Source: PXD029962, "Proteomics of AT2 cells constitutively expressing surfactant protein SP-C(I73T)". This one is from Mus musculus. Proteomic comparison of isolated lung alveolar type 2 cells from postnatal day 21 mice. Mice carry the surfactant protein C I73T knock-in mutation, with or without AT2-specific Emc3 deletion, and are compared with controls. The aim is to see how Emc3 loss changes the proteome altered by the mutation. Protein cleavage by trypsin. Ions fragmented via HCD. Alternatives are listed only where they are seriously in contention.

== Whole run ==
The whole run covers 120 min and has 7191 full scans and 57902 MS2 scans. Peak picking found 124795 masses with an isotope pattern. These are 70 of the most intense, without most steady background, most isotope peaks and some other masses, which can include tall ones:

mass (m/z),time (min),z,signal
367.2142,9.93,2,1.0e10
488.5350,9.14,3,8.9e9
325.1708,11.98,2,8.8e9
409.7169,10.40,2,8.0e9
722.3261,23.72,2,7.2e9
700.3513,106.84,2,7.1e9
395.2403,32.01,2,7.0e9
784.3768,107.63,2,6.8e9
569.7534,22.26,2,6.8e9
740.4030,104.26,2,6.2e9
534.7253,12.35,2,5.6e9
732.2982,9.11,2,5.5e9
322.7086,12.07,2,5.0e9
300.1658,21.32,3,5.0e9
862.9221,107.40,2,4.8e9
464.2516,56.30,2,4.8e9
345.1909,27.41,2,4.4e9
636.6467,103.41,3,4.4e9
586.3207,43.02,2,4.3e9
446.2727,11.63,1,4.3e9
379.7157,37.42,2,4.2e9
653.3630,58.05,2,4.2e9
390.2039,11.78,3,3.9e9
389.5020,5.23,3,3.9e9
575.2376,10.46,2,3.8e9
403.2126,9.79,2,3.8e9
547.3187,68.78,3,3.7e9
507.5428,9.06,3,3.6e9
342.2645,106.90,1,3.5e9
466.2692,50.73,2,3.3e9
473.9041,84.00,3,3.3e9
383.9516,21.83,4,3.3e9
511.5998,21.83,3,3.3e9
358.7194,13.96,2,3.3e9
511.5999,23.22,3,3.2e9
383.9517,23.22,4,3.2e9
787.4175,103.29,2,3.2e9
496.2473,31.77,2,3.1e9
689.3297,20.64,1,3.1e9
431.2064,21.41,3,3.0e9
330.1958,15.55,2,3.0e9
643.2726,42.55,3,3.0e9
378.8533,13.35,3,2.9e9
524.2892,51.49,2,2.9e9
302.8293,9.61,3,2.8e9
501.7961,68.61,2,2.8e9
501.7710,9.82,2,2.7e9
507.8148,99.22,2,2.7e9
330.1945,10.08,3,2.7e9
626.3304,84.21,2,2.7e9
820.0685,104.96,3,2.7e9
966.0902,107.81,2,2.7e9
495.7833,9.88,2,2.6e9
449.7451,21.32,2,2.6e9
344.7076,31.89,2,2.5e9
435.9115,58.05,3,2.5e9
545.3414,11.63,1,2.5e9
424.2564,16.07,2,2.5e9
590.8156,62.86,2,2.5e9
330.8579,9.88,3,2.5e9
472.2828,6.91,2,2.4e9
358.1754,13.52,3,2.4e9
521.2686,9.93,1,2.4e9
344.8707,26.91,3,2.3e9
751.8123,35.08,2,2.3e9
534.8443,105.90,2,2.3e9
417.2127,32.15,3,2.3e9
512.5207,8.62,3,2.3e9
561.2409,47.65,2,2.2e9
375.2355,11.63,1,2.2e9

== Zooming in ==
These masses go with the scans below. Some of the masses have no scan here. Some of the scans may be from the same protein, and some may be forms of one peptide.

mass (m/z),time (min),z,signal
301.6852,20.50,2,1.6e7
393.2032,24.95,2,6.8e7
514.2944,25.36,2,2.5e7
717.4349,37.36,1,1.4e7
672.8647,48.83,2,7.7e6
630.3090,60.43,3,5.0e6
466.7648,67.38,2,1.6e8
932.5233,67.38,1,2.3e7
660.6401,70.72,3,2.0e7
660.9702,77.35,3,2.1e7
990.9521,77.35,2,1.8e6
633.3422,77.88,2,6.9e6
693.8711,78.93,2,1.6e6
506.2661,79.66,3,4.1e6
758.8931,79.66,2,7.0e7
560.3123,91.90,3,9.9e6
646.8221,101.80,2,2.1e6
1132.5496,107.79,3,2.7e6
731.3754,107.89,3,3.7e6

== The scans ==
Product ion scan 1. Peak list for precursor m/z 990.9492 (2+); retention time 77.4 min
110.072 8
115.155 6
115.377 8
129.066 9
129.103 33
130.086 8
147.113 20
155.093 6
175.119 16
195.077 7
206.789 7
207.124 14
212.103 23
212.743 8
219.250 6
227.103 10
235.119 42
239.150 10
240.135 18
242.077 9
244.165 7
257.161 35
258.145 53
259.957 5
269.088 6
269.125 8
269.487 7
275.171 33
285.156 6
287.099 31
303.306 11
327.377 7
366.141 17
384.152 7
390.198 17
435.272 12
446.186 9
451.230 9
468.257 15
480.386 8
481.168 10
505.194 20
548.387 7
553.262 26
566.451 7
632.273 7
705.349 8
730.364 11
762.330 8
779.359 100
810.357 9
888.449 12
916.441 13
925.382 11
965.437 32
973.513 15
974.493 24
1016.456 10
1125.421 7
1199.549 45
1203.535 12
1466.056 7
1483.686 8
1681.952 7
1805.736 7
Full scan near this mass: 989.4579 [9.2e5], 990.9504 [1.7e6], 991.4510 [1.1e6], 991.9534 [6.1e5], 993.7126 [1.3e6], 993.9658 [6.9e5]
First choice: N[Deamidated]GNPNGGGLPHWPEYDQK
Match probability: 85%
Runners-up: NGN[Deamidated]PNGGGLPHWPEYDQK - 10%
Protein: Carboxylesterase 1D (Ces1d, Q8VCT4)
Peak assignments (first sequence): 110.07 = immonium H | 129.10 = y_1-H2O | 130.09 = y_1-NH3 | 147.11 = y_1 | 207.12 = internal-PH-CO | 212.10 = internal-NP | 227.10 = internal-PE | 235.12 = internal-PH | 257.16 = y_2-H2O | 258.15 = y_2-NH3 | 269.09 = b_3-H2O | 269.13 = internal-GNP | 275.17 = y_2 | 285.16 = internal-GGGL | 287.10 = b_3 | 366.14 = b_4-H2O | 384.15 = b_4 | 390.20 = y_3 | 481.17 = b_5-NH3 | 505.19 = internal-PEYD | 553.26 = y_4 | 762.33 = y_6-NH3 | 779.36 = y_6 | 810.36 = internal-PHWPEY | 965.44 = y_7 | 1016.46 = b_11 | 1199.55 = y_9 | 1483.69 = y_13

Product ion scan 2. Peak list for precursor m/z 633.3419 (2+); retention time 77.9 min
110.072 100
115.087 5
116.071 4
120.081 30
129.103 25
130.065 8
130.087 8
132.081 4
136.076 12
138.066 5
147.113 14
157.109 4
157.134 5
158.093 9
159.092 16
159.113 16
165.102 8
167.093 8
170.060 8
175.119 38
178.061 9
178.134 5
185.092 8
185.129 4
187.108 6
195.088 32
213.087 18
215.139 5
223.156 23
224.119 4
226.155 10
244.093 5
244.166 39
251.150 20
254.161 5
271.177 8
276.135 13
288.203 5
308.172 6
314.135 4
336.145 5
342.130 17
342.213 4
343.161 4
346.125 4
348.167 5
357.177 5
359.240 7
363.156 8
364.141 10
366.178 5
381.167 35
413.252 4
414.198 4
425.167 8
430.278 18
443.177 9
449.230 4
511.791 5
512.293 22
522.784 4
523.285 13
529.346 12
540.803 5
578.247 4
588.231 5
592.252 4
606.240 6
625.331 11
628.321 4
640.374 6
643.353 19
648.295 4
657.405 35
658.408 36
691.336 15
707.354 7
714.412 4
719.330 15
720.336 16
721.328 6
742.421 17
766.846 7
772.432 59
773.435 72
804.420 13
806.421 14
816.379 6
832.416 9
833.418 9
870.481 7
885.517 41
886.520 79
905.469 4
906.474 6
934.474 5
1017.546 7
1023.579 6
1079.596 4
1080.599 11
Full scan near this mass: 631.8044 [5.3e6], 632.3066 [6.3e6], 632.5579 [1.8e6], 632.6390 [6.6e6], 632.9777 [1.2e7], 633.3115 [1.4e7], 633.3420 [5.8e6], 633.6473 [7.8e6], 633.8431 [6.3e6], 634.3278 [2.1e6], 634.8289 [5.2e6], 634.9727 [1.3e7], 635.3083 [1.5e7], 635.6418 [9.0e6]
First choice: WGHLDQVAALR
Match probability: 99%
Protein: Carboxylesterase 1D (Ces1d, Q8VCT4)
Peak assignments: 110.07 = immonium H | 157.11 = y_1-H2O | 158.09 = y_1-NH3 | 159.09 = immonium W | 175.12 = y_1 | 271.18 = y_2-NH3 | 288.20 = y_2 | 308.17 = internal-GHL | 342.21 = y_3-NH3 | 343.16 = internal-DQV | 357.18 = internal-LDQ | 359.24 = y_3 | 363.16 = b_3-H2O | 366.18 = internal-HLD | 381.17 = b_3 | 413.25 = y_4-NH3 | 414.20 = internal-DQVA | 430.28 = y_4 | 511.79 = y_9(2+) | 529.35 = y_5 | 640.37 = y_6-NH3 | 657.41 = y_6 | 719.33 = b_6-H2O | 772.43 = y_7 | 885.52 = y_8 | 1079.60 = y_10

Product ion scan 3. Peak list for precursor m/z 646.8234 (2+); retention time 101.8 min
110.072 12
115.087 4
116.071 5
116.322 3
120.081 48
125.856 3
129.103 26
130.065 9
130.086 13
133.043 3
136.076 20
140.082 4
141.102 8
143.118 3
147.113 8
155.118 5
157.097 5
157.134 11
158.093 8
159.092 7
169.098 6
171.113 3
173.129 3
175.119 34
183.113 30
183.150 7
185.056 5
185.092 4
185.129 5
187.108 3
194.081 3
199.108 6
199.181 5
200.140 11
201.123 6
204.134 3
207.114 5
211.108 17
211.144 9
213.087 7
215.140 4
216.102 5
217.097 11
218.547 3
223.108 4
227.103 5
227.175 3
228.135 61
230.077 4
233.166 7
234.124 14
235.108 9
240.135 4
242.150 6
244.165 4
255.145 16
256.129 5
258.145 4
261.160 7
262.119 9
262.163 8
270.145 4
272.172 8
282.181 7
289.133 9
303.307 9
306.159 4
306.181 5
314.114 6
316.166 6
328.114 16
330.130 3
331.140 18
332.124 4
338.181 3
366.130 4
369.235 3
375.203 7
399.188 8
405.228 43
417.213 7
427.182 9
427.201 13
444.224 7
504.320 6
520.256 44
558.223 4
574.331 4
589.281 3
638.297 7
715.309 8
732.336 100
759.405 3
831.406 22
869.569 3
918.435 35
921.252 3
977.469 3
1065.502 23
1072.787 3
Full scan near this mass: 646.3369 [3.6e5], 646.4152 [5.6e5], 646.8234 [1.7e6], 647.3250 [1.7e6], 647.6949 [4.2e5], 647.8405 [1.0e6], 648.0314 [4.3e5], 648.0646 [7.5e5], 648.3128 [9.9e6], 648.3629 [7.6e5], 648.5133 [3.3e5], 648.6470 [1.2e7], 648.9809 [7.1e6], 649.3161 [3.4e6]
First choice: LNFSVPDDVMR
Match probability: 99%
Protein: Sperm flagellar protein 1 (Spef1, Q99JL1)
Peak assignments: 120.08 = immonium F | 158.09 = y_1-NH3 | 169.10 = internal-SV-H2O | 175.12 = y_1 | 185.09 = internal-PD-CO | 187.11 = internal-SV | 200.14 = a_2 | 207.11 = internal-FS-CO | 211.11 = b_2-NH3 | 213.09 = internal-PD | 217.10 = internal-FS-H2O | 228.14 = b_2 | 234.12 = internal-NF-CO | 235.11 = internal-FS | 262.12 = internal-NF | 289.13 = y_2-NH3 | 306.16 = y_2 | 328.11 = internal-PDD | 330.13 = internal-DDV | 375.20 = b_3 | 399.19 = internal-SVPD | 405.23 = y_3 | 427.18 = internal-VPDD | 444.22 = b_4-H2O | 520.26 = y_4 | 558.22 = internal-PDDVM | 715.31 = y_6-NH3 | 732.34 = y_6 | 831.41 = y_7 | 918.44 = y_8 | 1065.50 = y_9

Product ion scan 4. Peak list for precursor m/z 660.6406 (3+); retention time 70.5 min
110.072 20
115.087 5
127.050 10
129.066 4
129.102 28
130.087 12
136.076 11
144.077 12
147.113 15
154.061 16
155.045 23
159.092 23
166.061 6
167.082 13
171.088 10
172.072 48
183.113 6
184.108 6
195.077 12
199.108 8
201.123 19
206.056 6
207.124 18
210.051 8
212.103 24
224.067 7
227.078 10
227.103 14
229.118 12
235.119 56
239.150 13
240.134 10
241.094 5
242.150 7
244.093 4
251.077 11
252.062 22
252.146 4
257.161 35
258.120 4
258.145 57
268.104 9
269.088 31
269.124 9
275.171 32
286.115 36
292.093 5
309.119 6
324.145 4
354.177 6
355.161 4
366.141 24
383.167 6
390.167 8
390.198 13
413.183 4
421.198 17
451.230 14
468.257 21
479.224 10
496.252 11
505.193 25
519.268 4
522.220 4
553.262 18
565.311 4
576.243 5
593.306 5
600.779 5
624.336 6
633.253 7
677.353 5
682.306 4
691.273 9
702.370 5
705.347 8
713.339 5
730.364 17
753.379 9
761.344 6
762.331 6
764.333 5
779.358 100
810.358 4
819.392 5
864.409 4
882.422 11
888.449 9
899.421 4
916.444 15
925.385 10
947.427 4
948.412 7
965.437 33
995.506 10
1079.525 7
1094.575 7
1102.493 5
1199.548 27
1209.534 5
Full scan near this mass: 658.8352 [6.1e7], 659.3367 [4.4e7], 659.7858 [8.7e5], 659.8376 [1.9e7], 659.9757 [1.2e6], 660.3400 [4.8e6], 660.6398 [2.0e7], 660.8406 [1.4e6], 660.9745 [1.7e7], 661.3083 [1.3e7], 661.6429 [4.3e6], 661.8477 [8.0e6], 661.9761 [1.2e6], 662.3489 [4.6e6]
Relative to scan 1, the neutral mass is about 0.98 Da lighter. Shared peaks include scan 1's y_1, y_2, y_3, y_4, y_6, y_7 and y_9. Shifted by that mass: that scan's b_3 to 286.12, b_4 to 383.17.
First choice: NGNPNGGGLPHWPEYDQK
Match probability: 99%
Protein: Carboxylesterase 1D (Ces1d, Q8VCT4)
Peak assignments: 110.07 = immonium H | 129.10 = y_1-H2O | 130.09 = y_1-NH3 | 136.08 = immonium Y | 144.08 = a_2 | 147.11 = y_1 | 154.06 = b_2-H2O | 155.05 = b_2-NH3 | 159.09 = immonium W | 172.07 = b_2 | 184.11 = internal-NP-CO | 199.11 = internal-PE-CO | 207.12 = internal-PH-CO | 212.10 = internal-NP | 227.10 = internal-PE | 235.12 = internal-PH | 244.09 = internal-DQ | 257.16 = y_2-H2O | 258.12 = a_3 | 258.15 = y_2-NH3 | 268.10 = b_3-H2O | 269.09 = b_3-NH3 | 269.12 = internal-GNP | 275.17 = y_2 | 286.12 = b_3 | 324.15 = internal-HW | 366.14 = b_4-NH3 | 383.17 = b_4 | 390.17 = internal-PEY | 390.20 = y_3 | 413.18 = internal-WPE | 421.20 = internal-PHW | 496.25 = internal-PNGGGL | 505.19 = internal-PEYD | 553.26 = y_4 | 576.24 = internal-WPEY | 633.25 = internal-PEYDQ | 682.31 = y_5 | 761.34 = y_6-H2O | 762.33 = y_6-NH3 | 764.33 = b_9-NH3 | 779.36 = y_6 | 810.36 = internal-PHWPEY | 947.43 = y_7-H2O | 948.41 = y_7-NH3 | 965.44 = y_7 | 1102.49 = y_8 | 1199.55 = y_9

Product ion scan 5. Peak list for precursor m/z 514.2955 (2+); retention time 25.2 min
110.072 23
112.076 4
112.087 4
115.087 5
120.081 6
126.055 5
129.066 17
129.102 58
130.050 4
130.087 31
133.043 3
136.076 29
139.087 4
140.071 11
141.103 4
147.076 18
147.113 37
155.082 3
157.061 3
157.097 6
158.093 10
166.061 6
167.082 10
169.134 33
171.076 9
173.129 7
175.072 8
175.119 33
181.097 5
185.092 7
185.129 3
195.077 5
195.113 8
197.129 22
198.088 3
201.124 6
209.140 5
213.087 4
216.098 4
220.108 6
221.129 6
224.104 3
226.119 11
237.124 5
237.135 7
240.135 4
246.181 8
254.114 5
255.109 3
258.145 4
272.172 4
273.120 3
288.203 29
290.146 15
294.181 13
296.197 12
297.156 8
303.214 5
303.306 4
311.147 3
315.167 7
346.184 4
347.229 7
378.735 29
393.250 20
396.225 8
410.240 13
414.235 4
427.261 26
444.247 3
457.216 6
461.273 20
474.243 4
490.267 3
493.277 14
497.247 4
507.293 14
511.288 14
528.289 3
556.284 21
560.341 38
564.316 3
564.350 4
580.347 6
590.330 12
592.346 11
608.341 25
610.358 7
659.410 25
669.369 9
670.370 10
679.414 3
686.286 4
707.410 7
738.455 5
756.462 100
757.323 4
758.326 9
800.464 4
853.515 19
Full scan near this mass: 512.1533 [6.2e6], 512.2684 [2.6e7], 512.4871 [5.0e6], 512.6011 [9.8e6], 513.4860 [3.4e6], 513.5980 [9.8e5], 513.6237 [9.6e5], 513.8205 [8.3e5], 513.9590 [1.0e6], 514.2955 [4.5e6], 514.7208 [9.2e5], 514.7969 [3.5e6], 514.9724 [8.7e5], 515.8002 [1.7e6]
First choice: SSPPVVNTVK
Match probability: 99%
Protein: Carboxylesterase 1D (Ces1d, Q8VCT4)
Peak assignments: 129.10 = y_1-H2O | 130.09 = y_1-NH3 | 147.08 = a_2 | 147.11 = y_1 | 157.06 = b_2-H2O | 175.07 = b_2 | 246.18 = y_2 | 254.11 = b_3-H2O | 294.18 = internal-PPV | 296.20 = internal-PVV | 297.16 = internal-VNT-H2O | 315.17 = internal-VNT | 347.23 = y_3 | 378.74 = y_7(2+) | 393.25 = internal-PPVV | 410.24 = internal-PVVN | 414.24 = internal-VVNT | 427.26 = y_8(2+) | 444.25 = y_4-NH3 | 461.27 = y_4 | 507.29 = internal-PPVVN | 511.29 = internal-PVVNT | 560.34 = y_5 | 608.34 = internal-PPVVNT | 610.36 = internal-PVVNTV | 659.41 = y_6 | 738.46 = y_7-H2O | 756.46 = y_7 | 853.52 = y_8

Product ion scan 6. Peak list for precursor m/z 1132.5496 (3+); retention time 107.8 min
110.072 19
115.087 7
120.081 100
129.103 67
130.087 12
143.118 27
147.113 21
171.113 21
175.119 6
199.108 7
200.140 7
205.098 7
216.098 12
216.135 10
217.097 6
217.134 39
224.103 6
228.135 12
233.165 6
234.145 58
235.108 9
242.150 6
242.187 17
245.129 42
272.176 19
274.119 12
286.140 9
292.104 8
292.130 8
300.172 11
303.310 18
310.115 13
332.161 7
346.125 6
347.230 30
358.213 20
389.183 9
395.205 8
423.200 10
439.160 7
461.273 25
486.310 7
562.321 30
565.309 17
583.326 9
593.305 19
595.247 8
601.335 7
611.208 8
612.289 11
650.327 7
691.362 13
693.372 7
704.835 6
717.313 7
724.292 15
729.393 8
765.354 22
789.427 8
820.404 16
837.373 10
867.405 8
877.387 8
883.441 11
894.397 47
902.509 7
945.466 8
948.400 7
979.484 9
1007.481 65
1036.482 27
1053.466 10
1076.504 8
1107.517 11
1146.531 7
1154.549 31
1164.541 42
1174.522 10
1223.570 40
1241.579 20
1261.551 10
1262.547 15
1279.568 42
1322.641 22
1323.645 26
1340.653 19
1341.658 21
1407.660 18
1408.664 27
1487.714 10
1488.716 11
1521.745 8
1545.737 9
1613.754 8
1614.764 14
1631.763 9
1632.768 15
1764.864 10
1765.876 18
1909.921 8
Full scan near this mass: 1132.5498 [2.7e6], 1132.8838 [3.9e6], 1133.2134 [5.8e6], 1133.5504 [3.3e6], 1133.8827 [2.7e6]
First choice: AVIGDHGDEIFSVFGSPFLKDGASEEETNLSK
Match probability: 99%
Protein: Carboxylesterase 1D (Ces1d, Q8VCT4)
Peak assignments: 110.07 = immonium H | 120.08 = immonium F | 129.10 = y_1-H2O | 130.09 = y_1-NH3 | 143.12 = a_2 | 147.11 = y_1 | 171.11 = b_2 | 200.14 = internal-NL-CO | 205.10 = internal-FG | 216.10 = internal-TN | 216.14 = y_2-H2O | 217.10 = internal-FS-H2O | 217.13 = internal-PF-CO | 228.14 = internal-NL | 234.15 = y_2 | 235.11 = internal-FS | 242.19 = internal-LK | 245.13 = internal-PF | 274.12 = internal-FGS-H2O | 286.14 = internal-IGD | 292.13 = internal-FGS | 310.12 = internal-GDH | 332.16 = internal-SPF | 346.13 = internal-SEE | 347.23 = y_3 | 358.21 = internal-PFL | 389.18 = internal-FGSP | 423.20 = internal-IGDH | 439.16 = internal-HGDE | 461.27 = y_4 | 486.31 = internal-PFLK | 562.32 = y_5 | 565.31 = a_6 | 593.31 = b_6 | 601.34 = internal-PFLKD | 612.29 = b_12-H2O(2+) | 650.33 = b_7 | 691.36 = y_6 | 765.35 = b_8 | 820.40 = y_7 | 894.40 = b_9 | 979.48 = a_10 | 1007.48 = b_10 | 1036.48 = y_9 | 1107.52 = y_10 | 1146.53 = y_11-H2O | 1154.55 = b_11 | 1164.54 = y_11 | 1223.57 = b_12-H2O | 1241.58 = b_12 | 1261.55 = y_12-H2O | 1262.55 = y_12-NH3 | 1279.57 = y_12 | 1322.64 = b_13-H2O | 1323.65 = b_13-H2O M+1 | 1340.65 = b_13 | 1341.66 = b_13 M+1 | 1407.66 = y_13 | 1408.66 = b_27-H2O(2+) | 1487.71 = b_14 | 1488.72 = b_14 M+1 | 1613.75 = b_16-H2O | 1614.76 = b_16-H2O M+1 | 1631.76 = b_16 | 1632.77 = b_16 M+1 | 1764.86 = y_16 | 1765.88 = y_16 M+1

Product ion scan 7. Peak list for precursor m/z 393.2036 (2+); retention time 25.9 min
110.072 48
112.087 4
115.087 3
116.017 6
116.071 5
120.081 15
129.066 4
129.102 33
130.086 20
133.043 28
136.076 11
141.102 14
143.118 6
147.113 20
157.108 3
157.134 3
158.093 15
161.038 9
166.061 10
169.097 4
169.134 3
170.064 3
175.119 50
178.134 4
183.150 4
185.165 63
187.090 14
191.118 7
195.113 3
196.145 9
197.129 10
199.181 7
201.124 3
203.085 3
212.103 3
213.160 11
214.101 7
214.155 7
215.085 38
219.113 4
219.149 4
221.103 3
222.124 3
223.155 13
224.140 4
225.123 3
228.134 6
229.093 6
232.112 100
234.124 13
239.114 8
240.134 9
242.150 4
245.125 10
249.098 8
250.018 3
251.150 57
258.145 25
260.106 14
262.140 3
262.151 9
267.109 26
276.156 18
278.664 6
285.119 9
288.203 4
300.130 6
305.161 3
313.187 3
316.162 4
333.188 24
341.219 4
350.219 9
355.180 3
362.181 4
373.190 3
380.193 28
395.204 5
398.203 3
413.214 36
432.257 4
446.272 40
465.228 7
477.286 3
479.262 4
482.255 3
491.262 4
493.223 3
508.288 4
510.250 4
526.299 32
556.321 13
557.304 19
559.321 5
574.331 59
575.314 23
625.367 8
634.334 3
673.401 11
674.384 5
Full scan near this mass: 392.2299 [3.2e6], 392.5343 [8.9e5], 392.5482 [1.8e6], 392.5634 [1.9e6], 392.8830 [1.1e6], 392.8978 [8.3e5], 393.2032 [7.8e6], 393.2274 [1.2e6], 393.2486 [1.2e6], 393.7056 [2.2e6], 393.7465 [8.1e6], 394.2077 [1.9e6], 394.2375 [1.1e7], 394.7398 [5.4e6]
First choice: [Gln->pyro-Glu]-QVVEAEK
Match probability: 85%
Protein: a variant or close relative of SEC23-interacting protein (Sec23ip, Q6NZC7)
Peak assignments: 129.10 = y_1-H2O | 130.09 = y_1-NH3 | 147.11 = y_1 | 258.15 = y_2-H2O | 276.16 = y_2 | 493.22 = b_5-NH3 | 510.25 = b_5 | 575.31 = y_5 | 674.38 = y_6
Likely interfering peptide: LVQIASR, 2+, precursor 393.75. Ions: 175.12 = y_1 | 213.16 = b_2 | 262.15 = y_2 | 333.19 = y_3 | 341.22 = b_3 | 446.27 = y_4 | 574.33 = y_5 | 673.40 = y_6

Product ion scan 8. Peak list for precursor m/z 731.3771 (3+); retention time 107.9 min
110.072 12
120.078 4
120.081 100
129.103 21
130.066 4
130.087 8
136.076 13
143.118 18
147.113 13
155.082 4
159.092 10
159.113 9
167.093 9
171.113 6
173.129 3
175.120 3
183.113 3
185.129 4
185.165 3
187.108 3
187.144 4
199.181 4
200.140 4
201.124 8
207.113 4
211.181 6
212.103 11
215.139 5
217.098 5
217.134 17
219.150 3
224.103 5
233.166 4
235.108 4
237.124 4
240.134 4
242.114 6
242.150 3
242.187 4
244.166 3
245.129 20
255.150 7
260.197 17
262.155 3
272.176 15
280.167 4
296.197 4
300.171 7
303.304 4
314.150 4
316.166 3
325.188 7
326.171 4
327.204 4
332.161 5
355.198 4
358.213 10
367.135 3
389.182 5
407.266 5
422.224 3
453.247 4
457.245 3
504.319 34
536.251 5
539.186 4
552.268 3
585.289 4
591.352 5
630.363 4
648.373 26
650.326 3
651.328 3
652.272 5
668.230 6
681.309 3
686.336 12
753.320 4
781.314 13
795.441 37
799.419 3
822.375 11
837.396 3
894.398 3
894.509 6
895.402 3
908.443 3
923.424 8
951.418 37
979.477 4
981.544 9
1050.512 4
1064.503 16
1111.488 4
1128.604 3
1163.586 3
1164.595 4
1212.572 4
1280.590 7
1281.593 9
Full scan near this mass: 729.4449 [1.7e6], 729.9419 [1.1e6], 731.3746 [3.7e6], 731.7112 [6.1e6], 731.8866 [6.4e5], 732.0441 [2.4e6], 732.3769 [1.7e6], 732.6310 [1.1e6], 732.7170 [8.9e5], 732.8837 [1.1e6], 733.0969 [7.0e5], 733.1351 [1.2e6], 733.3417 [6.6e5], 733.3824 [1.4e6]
First choice: AVIGDH[Carbamidomethyl]GDEIFSVFGSPFLK
Match probability: 55%
Runners-up: [Carbamidomethyl]-AVIGDHGDEIFSVFGSPFLK - 5%
Protein: Carboxylesterase 1D (Ces1d, Q8VCT4), if the peptide is right
Peak assignments (first sequence): 110.07 = immonium H | 120.08 = immonium F | 129.10 = y_1-H2O | 130.09 = y_1-NH3 | 143.12 = a_2 | 147.11 = y_1 | 159.11 = internal-SV-CO | 171.11 = b_2 | 187.11 = internal-SV | 207.11 = internal-FS-CO | 217.10 = internal-FS-H2O | 217.13 = internal-PF-CO | 224.10 = internal-GSP-H2O | 235.11 = internal-FS | 242.11 = internal-GSP | 242.19 = y_2-H2O | 245.13 = internal-PF | 260.20 = y_2 | 314.15 = internal-SPF-H2O | 332.16 = internal-SPF | 358.21 = internal-PFL | 367.14 = internal-GDH[Carbamidomethyl] | 389.18 = internal-FGSP | 407.27 = y_3 | 504.32 = y_4 | 591.35 = y_5 | 630.36 = y_6-H2O | 648.37 = y_6 | 650.33 = b_6 | 795.44 = y_7 | 822.38 = b_8 | 894.51 = y_8 | 923.42 = a_9 | 951.42 = b_9 | 981.54 = y_9 | 1064.50 = b_10 | 1128.60 = y_10 | 1280.59 = b_12-H2O | 1281.59 = b_12-H2O M+1

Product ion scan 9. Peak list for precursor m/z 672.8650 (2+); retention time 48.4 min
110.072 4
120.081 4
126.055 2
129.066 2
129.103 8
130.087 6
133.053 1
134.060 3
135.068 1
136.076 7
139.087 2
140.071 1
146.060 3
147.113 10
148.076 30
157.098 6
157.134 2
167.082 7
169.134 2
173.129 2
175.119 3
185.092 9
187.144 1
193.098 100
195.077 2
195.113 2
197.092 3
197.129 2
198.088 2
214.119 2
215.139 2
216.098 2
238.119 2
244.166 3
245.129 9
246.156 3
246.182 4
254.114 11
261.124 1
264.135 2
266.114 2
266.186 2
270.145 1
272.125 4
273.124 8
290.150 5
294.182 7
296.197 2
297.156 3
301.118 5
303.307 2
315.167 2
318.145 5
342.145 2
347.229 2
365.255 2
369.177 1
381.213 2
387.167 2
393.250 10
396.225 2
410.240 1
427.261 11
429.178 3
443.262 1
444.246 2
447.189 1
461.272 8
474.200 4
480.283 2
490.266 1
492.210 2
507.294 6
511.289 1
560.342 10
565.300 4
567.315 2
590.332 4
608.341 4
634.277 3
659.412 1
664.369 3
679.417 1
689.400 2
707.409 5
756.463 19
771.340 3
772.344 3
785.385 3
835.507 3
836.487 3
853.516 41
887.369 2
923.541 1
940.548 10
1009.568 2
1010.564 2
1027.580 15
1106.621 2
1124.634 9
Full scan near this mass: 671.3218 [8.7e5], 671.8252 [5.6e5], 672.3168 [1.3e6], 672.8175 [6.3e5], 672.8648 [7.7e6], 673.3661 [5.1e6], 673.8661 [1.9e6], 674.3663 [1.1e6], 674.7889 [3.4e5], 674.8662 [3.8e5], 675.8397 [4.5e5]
Relative to scan 5, the neutral mass is about 317.14 Da heavier. Shared peaks include scan 5's y_2, y_3, y_4, y_5, y_6, y_7, y_8 and y_8(2+). Shifted by that mass: scan 5's b_2 to 492.21 (b_5 here).
First choice: GYPSSPPVVNTVK
Match probability: 99%
Protein: Carboxylesterase 1D (Ces1d, Q8VCT4)
Peak assignments: 129.10 = y_1-H2O | 130.09 = y_1-NH3 | 136.08 = immonium Y | 147.11 = y_1 | 157.10 = internal-PS-CO | 167.08 = internal-PS-H2O | 169.13 = internal-PV-CO | 185.09 = internal-PS | 193.10 = a_2 | 195.11 = internal-PP | 197.13 = internal-PV | 198.09 = internal-NT-H2O | 214.12 = internal-VN | 216.10 = internal-NT | 246.18 = y_2 | 254.11 = internal-PSS-H2O | 261.12 = internal-YP | 272.13 = internal-PSS | 290.15 = a_3 | 294.18 = internal-PPV | 296.20 = internal-PVV | 297.16 = internal-VNT-H2O | 315.17 = internal-VNT | 318.15 = b_3 | 347.23 = y_3 | 369.18 = internal-PSSP | 381.21 = internal-SPPV | 387.17 = b_4-H2O | 393.25 = internal-PPVV | 410.24 = internal-PVVN | 427.26 = y_8(2+) | 443.26 = y_4-H2O | 444.25 = y_4-NH3 | 461.27 = y_4 | 474.20 = b_5-H2O | 492.21 = b_5 | 507.29 = internal-PPVVN | 511.29 = internal-PVVNT | 560.34 = y_5 | 565.30 = internal-PSSPPV | 608.34 = internal-PPVVNT | 659.41 = y_6 | 756.46 = y_7 | 785.39 = b_8 | 835.51 = y_8-H2O | 836.49 = y_8-NH3 | 853.52 = y_8 | 940.55 = y_9 | 1009.57 = y_10-H2O | 1010.56 = y_10-H2O M+1 | 1027.58 = y_10 | 1106.62 = y_11-H2O | 1124.63 = y_11

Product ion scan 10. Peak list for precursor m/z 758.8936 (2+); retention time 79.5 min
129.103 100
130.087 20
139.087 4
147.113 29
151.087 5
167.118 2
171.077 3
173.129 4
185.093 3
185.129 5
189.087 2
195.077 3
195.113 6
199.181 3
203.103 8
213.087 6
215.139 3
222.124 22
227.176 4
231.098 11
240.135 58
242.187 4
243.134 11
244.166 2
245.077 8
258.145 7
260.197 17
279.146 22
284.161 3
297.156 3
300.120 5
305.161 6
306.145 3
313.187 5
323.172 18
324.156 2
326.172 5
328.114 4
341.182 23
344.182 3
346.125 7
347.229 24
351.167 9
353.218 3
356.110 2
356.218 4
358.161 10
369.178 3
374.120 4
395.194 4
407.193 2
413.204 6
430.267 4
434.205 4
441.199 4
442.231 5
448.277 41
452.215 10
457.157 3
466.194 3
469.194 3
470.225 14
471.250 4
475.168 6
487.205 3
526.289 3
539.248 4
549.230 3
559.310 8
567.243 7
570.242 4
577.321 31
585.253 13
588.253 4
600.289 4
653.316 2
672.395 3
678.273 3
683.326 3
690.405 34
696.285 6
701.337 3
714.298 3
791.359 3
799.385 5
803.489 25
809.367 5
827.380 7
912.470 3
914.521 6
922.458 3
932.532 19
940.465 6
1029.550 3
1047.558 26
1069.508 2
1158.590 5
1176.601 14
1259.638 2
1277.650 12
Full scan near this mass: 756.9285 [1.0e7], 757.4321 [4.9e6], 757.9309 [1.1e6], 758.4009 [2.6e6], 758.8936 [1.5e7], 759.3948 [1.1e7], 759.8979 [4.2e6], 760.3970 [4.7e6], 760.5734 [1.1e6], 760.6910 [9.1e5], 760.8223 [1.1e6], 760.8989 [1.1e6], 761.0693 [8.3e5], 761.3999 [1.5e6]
First choice: [Gln->pyro-Glu]-QKTEDELLETSLK
Match probability: 99%
Protein: Carboxylesterase 1D (Ces1d, Q8VCT4)
Peak assignments: 129.10 = y_1-H2O | 130.09 = y_1-NH3 | 147.11 = y_1 | 171.08 = internal-TS-H2O | 189.09 = internal-TS | 199.18 = internal-LL-CO | 203.10 = internal-TE-CO | 213.09 = internal-TE-H2O | 215.14 = internal-EL-CO | 222.12 = b_2-H2O | 227.18 = internal-LL | 231.10 = internal-TE | 240.14 = b_2 | 242.19 = y_2-H2O | 243.13 = internal-EL | 245.08 = internal-ED | 260.20 = y_2 | 313.19 = a_3 | 323.17 = b_3-H2O | 324.16 = b_3-NH3 | 326.17 = internal-LET-H2O | 328.11 = internal-TED-H2O | 341.18 = b_3 | 344.18 = internal-LET | 346.13 = internal-TED | 347.23 = y_3 | 356.11 = internal-EDE-H2O | 356.22 = internal-ELL | 358.16 = internal-DEL | 374.12 = internal-EDE | 430.27 = y_4-H2O | 442.23 = a_4 | 448.28 = y_4 | 452.22 = b_4-H2O | 470.23 = b_4 | 471.25 = internal-DELL | 475.17 = internal-TEDE | 487.21 = internal-EDEL | 559.31 = y_5-H2O | 567.24 = b_5-H2O | 577.32 = y_5 | 585.25 = b_5 | 672.40 = y_6-H2O | 690.41 = y_6 | 696.29 = b_6-H2O | 714.30 = b_6 | 799.39 = a_7 | 803.49 = y_7 | 809.37 = b_7-H2O | 827.38 = b_7 | 912.47 = a_8 | 914.52 = y_8-H2O | 922.46 = b_8-H2O | 932.53 = y_8 | 940.47 = b_8 | 1029.55 = y_9-H2O | 1047.56 = y_9 | 1069.51 = b_9 | 1158.59 = y_10-H2O | 1176.60 = y_10 | 1259.64 = y_11-H2O | 1277.65 = y_11

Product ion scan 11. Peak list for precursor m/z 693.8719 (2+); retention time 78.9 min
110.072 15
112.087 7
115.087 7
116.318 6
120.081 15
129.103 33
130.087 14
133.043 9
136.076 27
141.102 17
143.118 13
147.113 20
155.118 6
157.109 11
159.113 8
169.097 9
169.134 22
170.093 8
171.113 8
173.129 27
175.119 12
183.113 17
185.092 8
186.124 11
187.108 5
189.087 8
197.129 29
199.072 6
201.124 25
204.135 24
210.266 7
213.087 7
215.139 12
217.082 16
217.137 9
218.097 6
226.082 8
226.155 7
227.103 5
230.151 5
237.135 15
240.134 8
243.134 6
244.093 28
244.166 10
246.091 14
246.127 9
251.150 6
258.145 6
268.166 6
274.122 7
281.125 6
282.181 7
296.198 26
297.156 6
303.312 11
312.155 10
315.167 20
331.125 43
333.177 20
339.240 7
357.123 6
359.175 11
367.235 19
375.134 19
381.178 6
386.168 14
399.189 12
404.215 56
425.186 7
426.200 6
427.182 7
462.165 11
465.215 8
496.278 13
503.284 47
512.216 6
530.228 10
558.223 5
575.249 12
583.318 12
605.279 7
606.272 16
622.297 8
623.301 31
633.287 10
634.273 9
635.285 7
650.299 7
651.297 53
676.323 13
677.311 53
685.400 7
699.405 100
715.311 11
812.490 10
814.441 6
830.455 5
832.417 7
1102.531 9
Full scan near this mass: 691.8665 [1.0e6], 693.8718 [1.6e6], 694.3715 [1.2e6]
First choice: ISENMIPVVAE[Carbamidomethyl]K
Match probability: 45%
Runners-up: ISENMIPVVAEK[Carbamidomethyl] - 30%
Protein: Carboxylesterase 1D (Ces1d, Q8VCT4), if the peptide is right
Peak assignments (first sequence): 129.10 = y_1-H2O | 130.09 = y_1-NH3 | 147.11 = y_1 | 173.13 = a_2 | 183.11 = b_2-H2O | 201.12 = b_2 | 296.20 = internal-PVV | 312.16 = b_3-H2O | 315.17 = y_2-H2O | 331.13 = internal-SEN | 333.18 = y_2 | 357.12 = internal-ENM-H2O | 359.18 = internal-NMI | 367.24 = internal-PVVA | 375.13 = internal-ENM | 404.22 = y_3 | 426.20 = b_4-H2O | 427.18 = b_4-NH3 | 462.17 = internal-SENM | 503.28 = y_4 | 558.22 = b_5-NH3 | 575.25 = b_5 | 699.41 = y_6 | 812.49 = y_7

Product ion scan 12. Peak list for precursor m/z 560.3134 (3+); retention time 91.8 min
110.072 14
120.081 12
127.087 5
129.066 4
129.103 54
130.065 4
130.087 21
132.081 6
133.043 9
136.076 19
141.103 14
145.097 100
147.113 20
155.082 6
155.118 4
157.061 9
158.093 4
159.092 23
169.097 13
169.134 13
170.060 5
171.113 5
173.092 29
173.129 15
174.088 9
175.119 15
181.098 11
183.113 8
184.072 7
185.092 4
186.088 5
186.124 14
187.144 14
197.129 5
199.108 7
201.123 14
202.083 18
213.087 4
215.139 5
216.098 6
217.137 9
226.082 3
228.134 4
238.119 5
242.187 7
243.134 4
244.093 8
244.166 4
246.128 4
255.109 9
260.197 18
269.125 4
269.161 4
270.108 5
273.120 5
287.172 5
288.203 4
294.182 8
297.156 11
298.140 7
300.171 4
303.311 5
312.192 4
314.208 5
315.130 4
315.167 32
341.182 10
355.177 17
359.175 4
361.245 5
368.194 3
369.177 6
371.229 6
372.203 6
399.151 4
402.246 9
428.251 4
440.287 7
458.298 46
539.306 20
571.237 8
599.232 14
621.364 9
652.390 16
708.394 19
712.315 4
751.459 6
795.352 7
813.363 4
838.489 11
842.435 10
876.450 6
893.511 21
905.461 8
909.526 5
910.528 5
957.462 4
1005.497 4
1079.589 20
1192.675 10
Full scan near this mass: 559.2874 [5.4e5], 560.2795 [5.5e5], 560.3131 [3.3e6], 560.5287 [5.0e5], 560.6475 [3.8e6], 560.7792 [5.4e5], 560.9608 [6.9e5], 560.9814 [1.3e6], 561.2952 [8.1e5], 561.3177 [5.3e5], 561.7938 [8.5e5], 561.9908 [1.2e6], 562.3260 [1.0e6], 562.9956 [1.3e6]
First choice: TANSLLWK[Carbamidomethyl]SYPTLK
Match probability: 90%
Protein: Carboxylesterase 1D (Ces1d, Q8VCT4)
Peak assignments: 129.10 = y_1-H2O | 130.09 = y_1-NH3 | 136.08 = immonium Y | 145.10 = a_2 | 147.11 = y_1 | 155.08 = b_2-H2O | 159.09 = immonium W | 173.09 = b_2 | 242.19 = y_2-H2O | 255.11 = internal-ANS-H2O | 260.20 = y_2 | 269.13 = b_3-H2O | 270.11 = b_3-NH3 | 273.12 = internal-ANS | 294.18 = internal-PTL-H2O | 297.16 = internal-NSL-H2O | 312.19 = internal-PTL | 314.21 = internal-SLL | 315.17 = internal-NSL | 361.25 = y_3 | 428.25 = internal-NSLL | 440.29 = y_4-H2O | 458.30 = y_4 | 621.36 = y_5 | 708.39 = y_6 | 893.51 = y_7 | 1079.59 = y_8 | 1192.68 = y_9

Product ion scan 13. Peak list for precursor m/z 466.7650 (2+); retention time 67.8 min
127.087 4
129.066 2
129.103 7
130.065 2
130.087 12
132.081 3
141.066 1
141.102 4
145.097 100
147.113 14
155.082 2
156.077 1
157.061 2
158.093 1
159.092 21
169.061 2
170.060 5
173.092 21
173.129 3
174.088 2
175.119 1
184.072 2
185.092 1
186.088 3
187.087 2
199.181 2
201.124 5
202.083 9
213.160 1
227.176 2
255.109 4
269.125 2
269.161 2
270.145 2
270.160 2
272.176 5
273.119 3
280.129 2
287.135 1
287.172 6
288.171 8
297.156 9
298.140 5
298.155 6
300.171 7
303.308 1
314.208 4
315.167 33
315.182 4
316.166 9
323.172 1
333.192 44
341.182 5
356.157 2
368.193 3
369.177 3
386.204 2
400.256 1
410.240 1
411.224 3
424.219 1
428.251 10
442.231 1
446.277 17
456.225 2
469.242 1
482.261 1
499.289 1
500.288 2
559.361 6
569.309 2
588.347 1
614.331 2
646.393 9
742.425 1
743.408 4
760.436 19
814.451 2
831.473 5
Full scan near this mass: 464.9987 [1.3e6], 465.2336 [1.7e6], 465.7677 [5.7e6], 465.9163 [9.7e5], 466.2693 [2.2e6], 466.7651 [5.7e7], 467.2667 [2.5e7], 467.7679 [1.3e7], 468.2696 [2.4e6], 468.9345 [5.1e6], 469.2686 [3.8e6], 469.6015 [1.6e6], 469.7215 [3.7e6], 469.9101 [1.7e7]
Against scan 12, the neutral mass is about 746.40 Da lighter. Recurring here: scan 12's b_2 and y_1. Shifted by that mass: that scan's y_8 to 333.19 (y_2 here), y_9 to 446.28 (y_3 here).
First choice: TANSLLWK
Match probability: 99%
Protein: Carboxylesterase 1D (Ces1d, Q8VCT4)
Peak assignments: 129.10 = y_1-H2O | 130.09 = y_1-NH3 | 145.10 = a_2 | 147.11 = y_1 | 155.08 = b_2-H2O | 158.09 = internal-AN-CO | 159.09 = immonium W | 173.09 = b_2 | 173.13 = internal-SL-CO | 174.09 = internal-NS-CO | 184.07 = internal-NS-H2O | 186.09 = internal-AN | 199.18 = internal-LL-CO | 201.12 = internal-SL | 202.08 = internal-NS | 227.18 = internal-LL | 255.11 = internal-ANS-H2O | 269.13 = b_3-H2O | 272.18 = internal-LW-CO | 273.12 = internal-ANS | 287.14 = b_3 | 297.16 = internal-NSL-H2O | 300.17 = internal-LW | 314.21 = internal-SLL | 315.17 = internal-NSL | 315.18 = y_2-H2O | 316.17 = y_2-NH3 | 333.19 = y_2 | 356.16 = b_4-H2O | 386.20 = internal-ANSL | 428.25 = internal-NSLL | 446.28 = y_3 | 469.24 = b_5-H2O | 500.29 = internal-SLLW | 559.36 = y_4 | 646.39 = y_5 | 742.43 = y_6-H2O | 743.41 = y_6-NH3 | 760.44 = y_6 | 814.45 = y_7-NH3 | 831.47 = y_7

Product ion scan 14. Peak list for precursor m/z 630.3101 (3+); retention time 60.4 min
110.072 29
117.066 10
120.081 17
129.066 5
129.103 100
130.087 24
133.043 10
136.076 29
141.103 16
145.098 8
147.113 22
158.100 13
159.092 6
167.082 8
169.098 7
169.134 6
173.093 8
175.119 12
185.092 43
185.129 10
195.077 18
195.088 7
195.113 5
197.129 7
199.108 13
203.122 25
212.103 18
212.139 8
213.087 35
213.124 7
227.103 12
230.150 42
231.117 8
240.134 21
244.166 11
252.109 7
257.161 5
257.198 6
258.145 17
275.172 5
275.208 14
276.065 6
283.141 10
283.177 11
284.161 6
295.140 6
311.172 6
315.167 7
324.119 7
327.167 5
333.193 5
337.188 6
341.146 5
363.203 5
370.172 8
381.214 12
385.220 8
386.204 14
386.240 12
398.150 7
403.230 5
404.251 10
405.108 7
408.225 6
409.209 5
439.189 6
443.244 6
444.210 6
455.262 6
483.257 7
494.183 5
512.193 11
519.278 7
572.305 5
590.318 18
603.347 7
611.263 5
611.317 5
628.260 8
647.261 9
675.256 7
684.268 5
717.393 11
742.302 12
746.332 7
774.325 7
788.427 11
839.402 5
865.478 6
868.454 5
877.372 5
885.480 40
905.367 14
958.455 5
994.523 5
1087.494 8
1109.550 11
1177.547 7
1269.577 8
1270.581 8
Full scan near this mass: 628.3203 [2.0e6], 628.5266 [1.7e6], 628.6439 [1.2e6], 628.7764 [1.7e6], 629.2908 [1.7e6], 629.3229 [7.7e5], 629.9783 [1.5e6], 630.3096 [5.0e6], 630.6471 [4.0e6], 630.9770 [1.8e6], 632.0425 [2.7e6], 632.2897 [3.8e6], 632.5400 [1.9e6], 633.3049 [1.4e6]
First choice: MVEMHNYVPANSLQQK
Match probability: 99%
Protein: Sperm flagellar protein 1 (Spef1, Q99JL1)
Peak assignments: 110.07 = immonium H | 129.10 = y_1-H2O | 130.09 = y_1-NH3 | 136.08 = immonium Y | 147.11 = y_1 | 203.12 = a_2 | 231.12 = b_2 | 257.16 = y_2-H2O | 258.15 = y_2-NH3 | 275.17 = y_2 | 283.14 = internal-PAN | 315.17 = internal-NSL | 370.17 = internal-PANS | 385.22 = y_3-H2O | 386.20 = y_3-NH3 | 398.15 = internal-EMH | 403.23 = y_3 | 443.24 = y_8(2+) | 483.26 = internal-PANSL | 512.19 = internal-EMHN | 603.35 = y_5 | 611.32 = internal-PANSLQ | 628.26 = b_5 | 717.39 = y_6 | 742.30 = b_6 | 788.43 = y_7 | 868.45 = y_8-NH3 | 877.37 = a_7 | 885.48 = y_8 | 905.37 = b_7

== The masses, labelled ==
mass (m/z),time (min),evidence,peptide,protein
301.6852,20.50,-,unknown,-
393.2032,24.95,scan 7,[Gln->pyro-Glu]-QVVEAEK,a variant or close relative of Sec23ip
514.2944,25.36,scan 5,SSPPVVNTVK,Ces1d
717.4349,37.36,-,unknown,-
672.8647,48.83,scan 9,GYPSSPPVVNTVK,Ces1d
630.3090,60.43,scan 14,MVEMHNYVPANSLQQK,Spef1
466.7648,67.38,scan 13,TANSLLWK,Ces1d
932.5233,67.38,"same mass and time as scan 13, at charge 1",TANSLLWK,Ces1d
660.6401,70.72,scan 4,NGNPNGGGLPHWPEYDQK,Ces1d
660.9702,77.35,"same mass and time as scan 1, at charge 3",N[Deamidated]GNPNGGGLPHWPEYDQK (site uncertain),Ces1d
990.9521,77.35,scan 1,N[Deamidated]GNPNGGGLPHWPEYDQK (site uncertain),Ces1d
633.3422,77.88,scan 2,WGHLDQVAALR,Ces1d
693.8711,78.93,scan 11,ISENMIPVVAE[Carbamidomethyl]K (only a guess),"Ces1d, if the peptide is right"
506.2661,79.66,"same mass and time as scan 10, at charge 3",[Gln->pyro-Glu]-QKTEDELLETSLK,Ces1d
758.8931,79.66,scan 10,[Gln->pyro-Glu]-QKTEDELLETSLK,Ces1d
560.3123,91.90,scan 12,TANSLLWK[Carbamidomethyl]SYPTLK,Ces1d
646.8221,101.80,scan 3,LNFSVPDDVMR,Spef1
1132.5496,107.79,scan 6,AVIGDHGDEIFSVFGSPFLKDGASEEETNLSK,Ces1d
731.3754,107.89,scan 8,AVIGDH[Carbamidomethyl]GDEIFSVFGSPFLK (uncertain),"Ces1d, if the peptide is right"

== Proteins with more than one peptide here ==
- Scans 1, 2, 4, 5, 6, 9, 10, 12 and 13: 8 peptides of Carboxylesterase 1D (Ces1d, Q8VCT4). These scans cover residues 18-30, 189-199, 287-299, 375-388, 461-492 and 504-521 of its 565 residues. Scans 8 and 11 may belong here too.
- Scans 3 and 14: 2 peptides of Sperm flagellar protein 1 (Spef1, Q99JL1). These scans cover residues 50-65 and 80-90 of its 234 residues.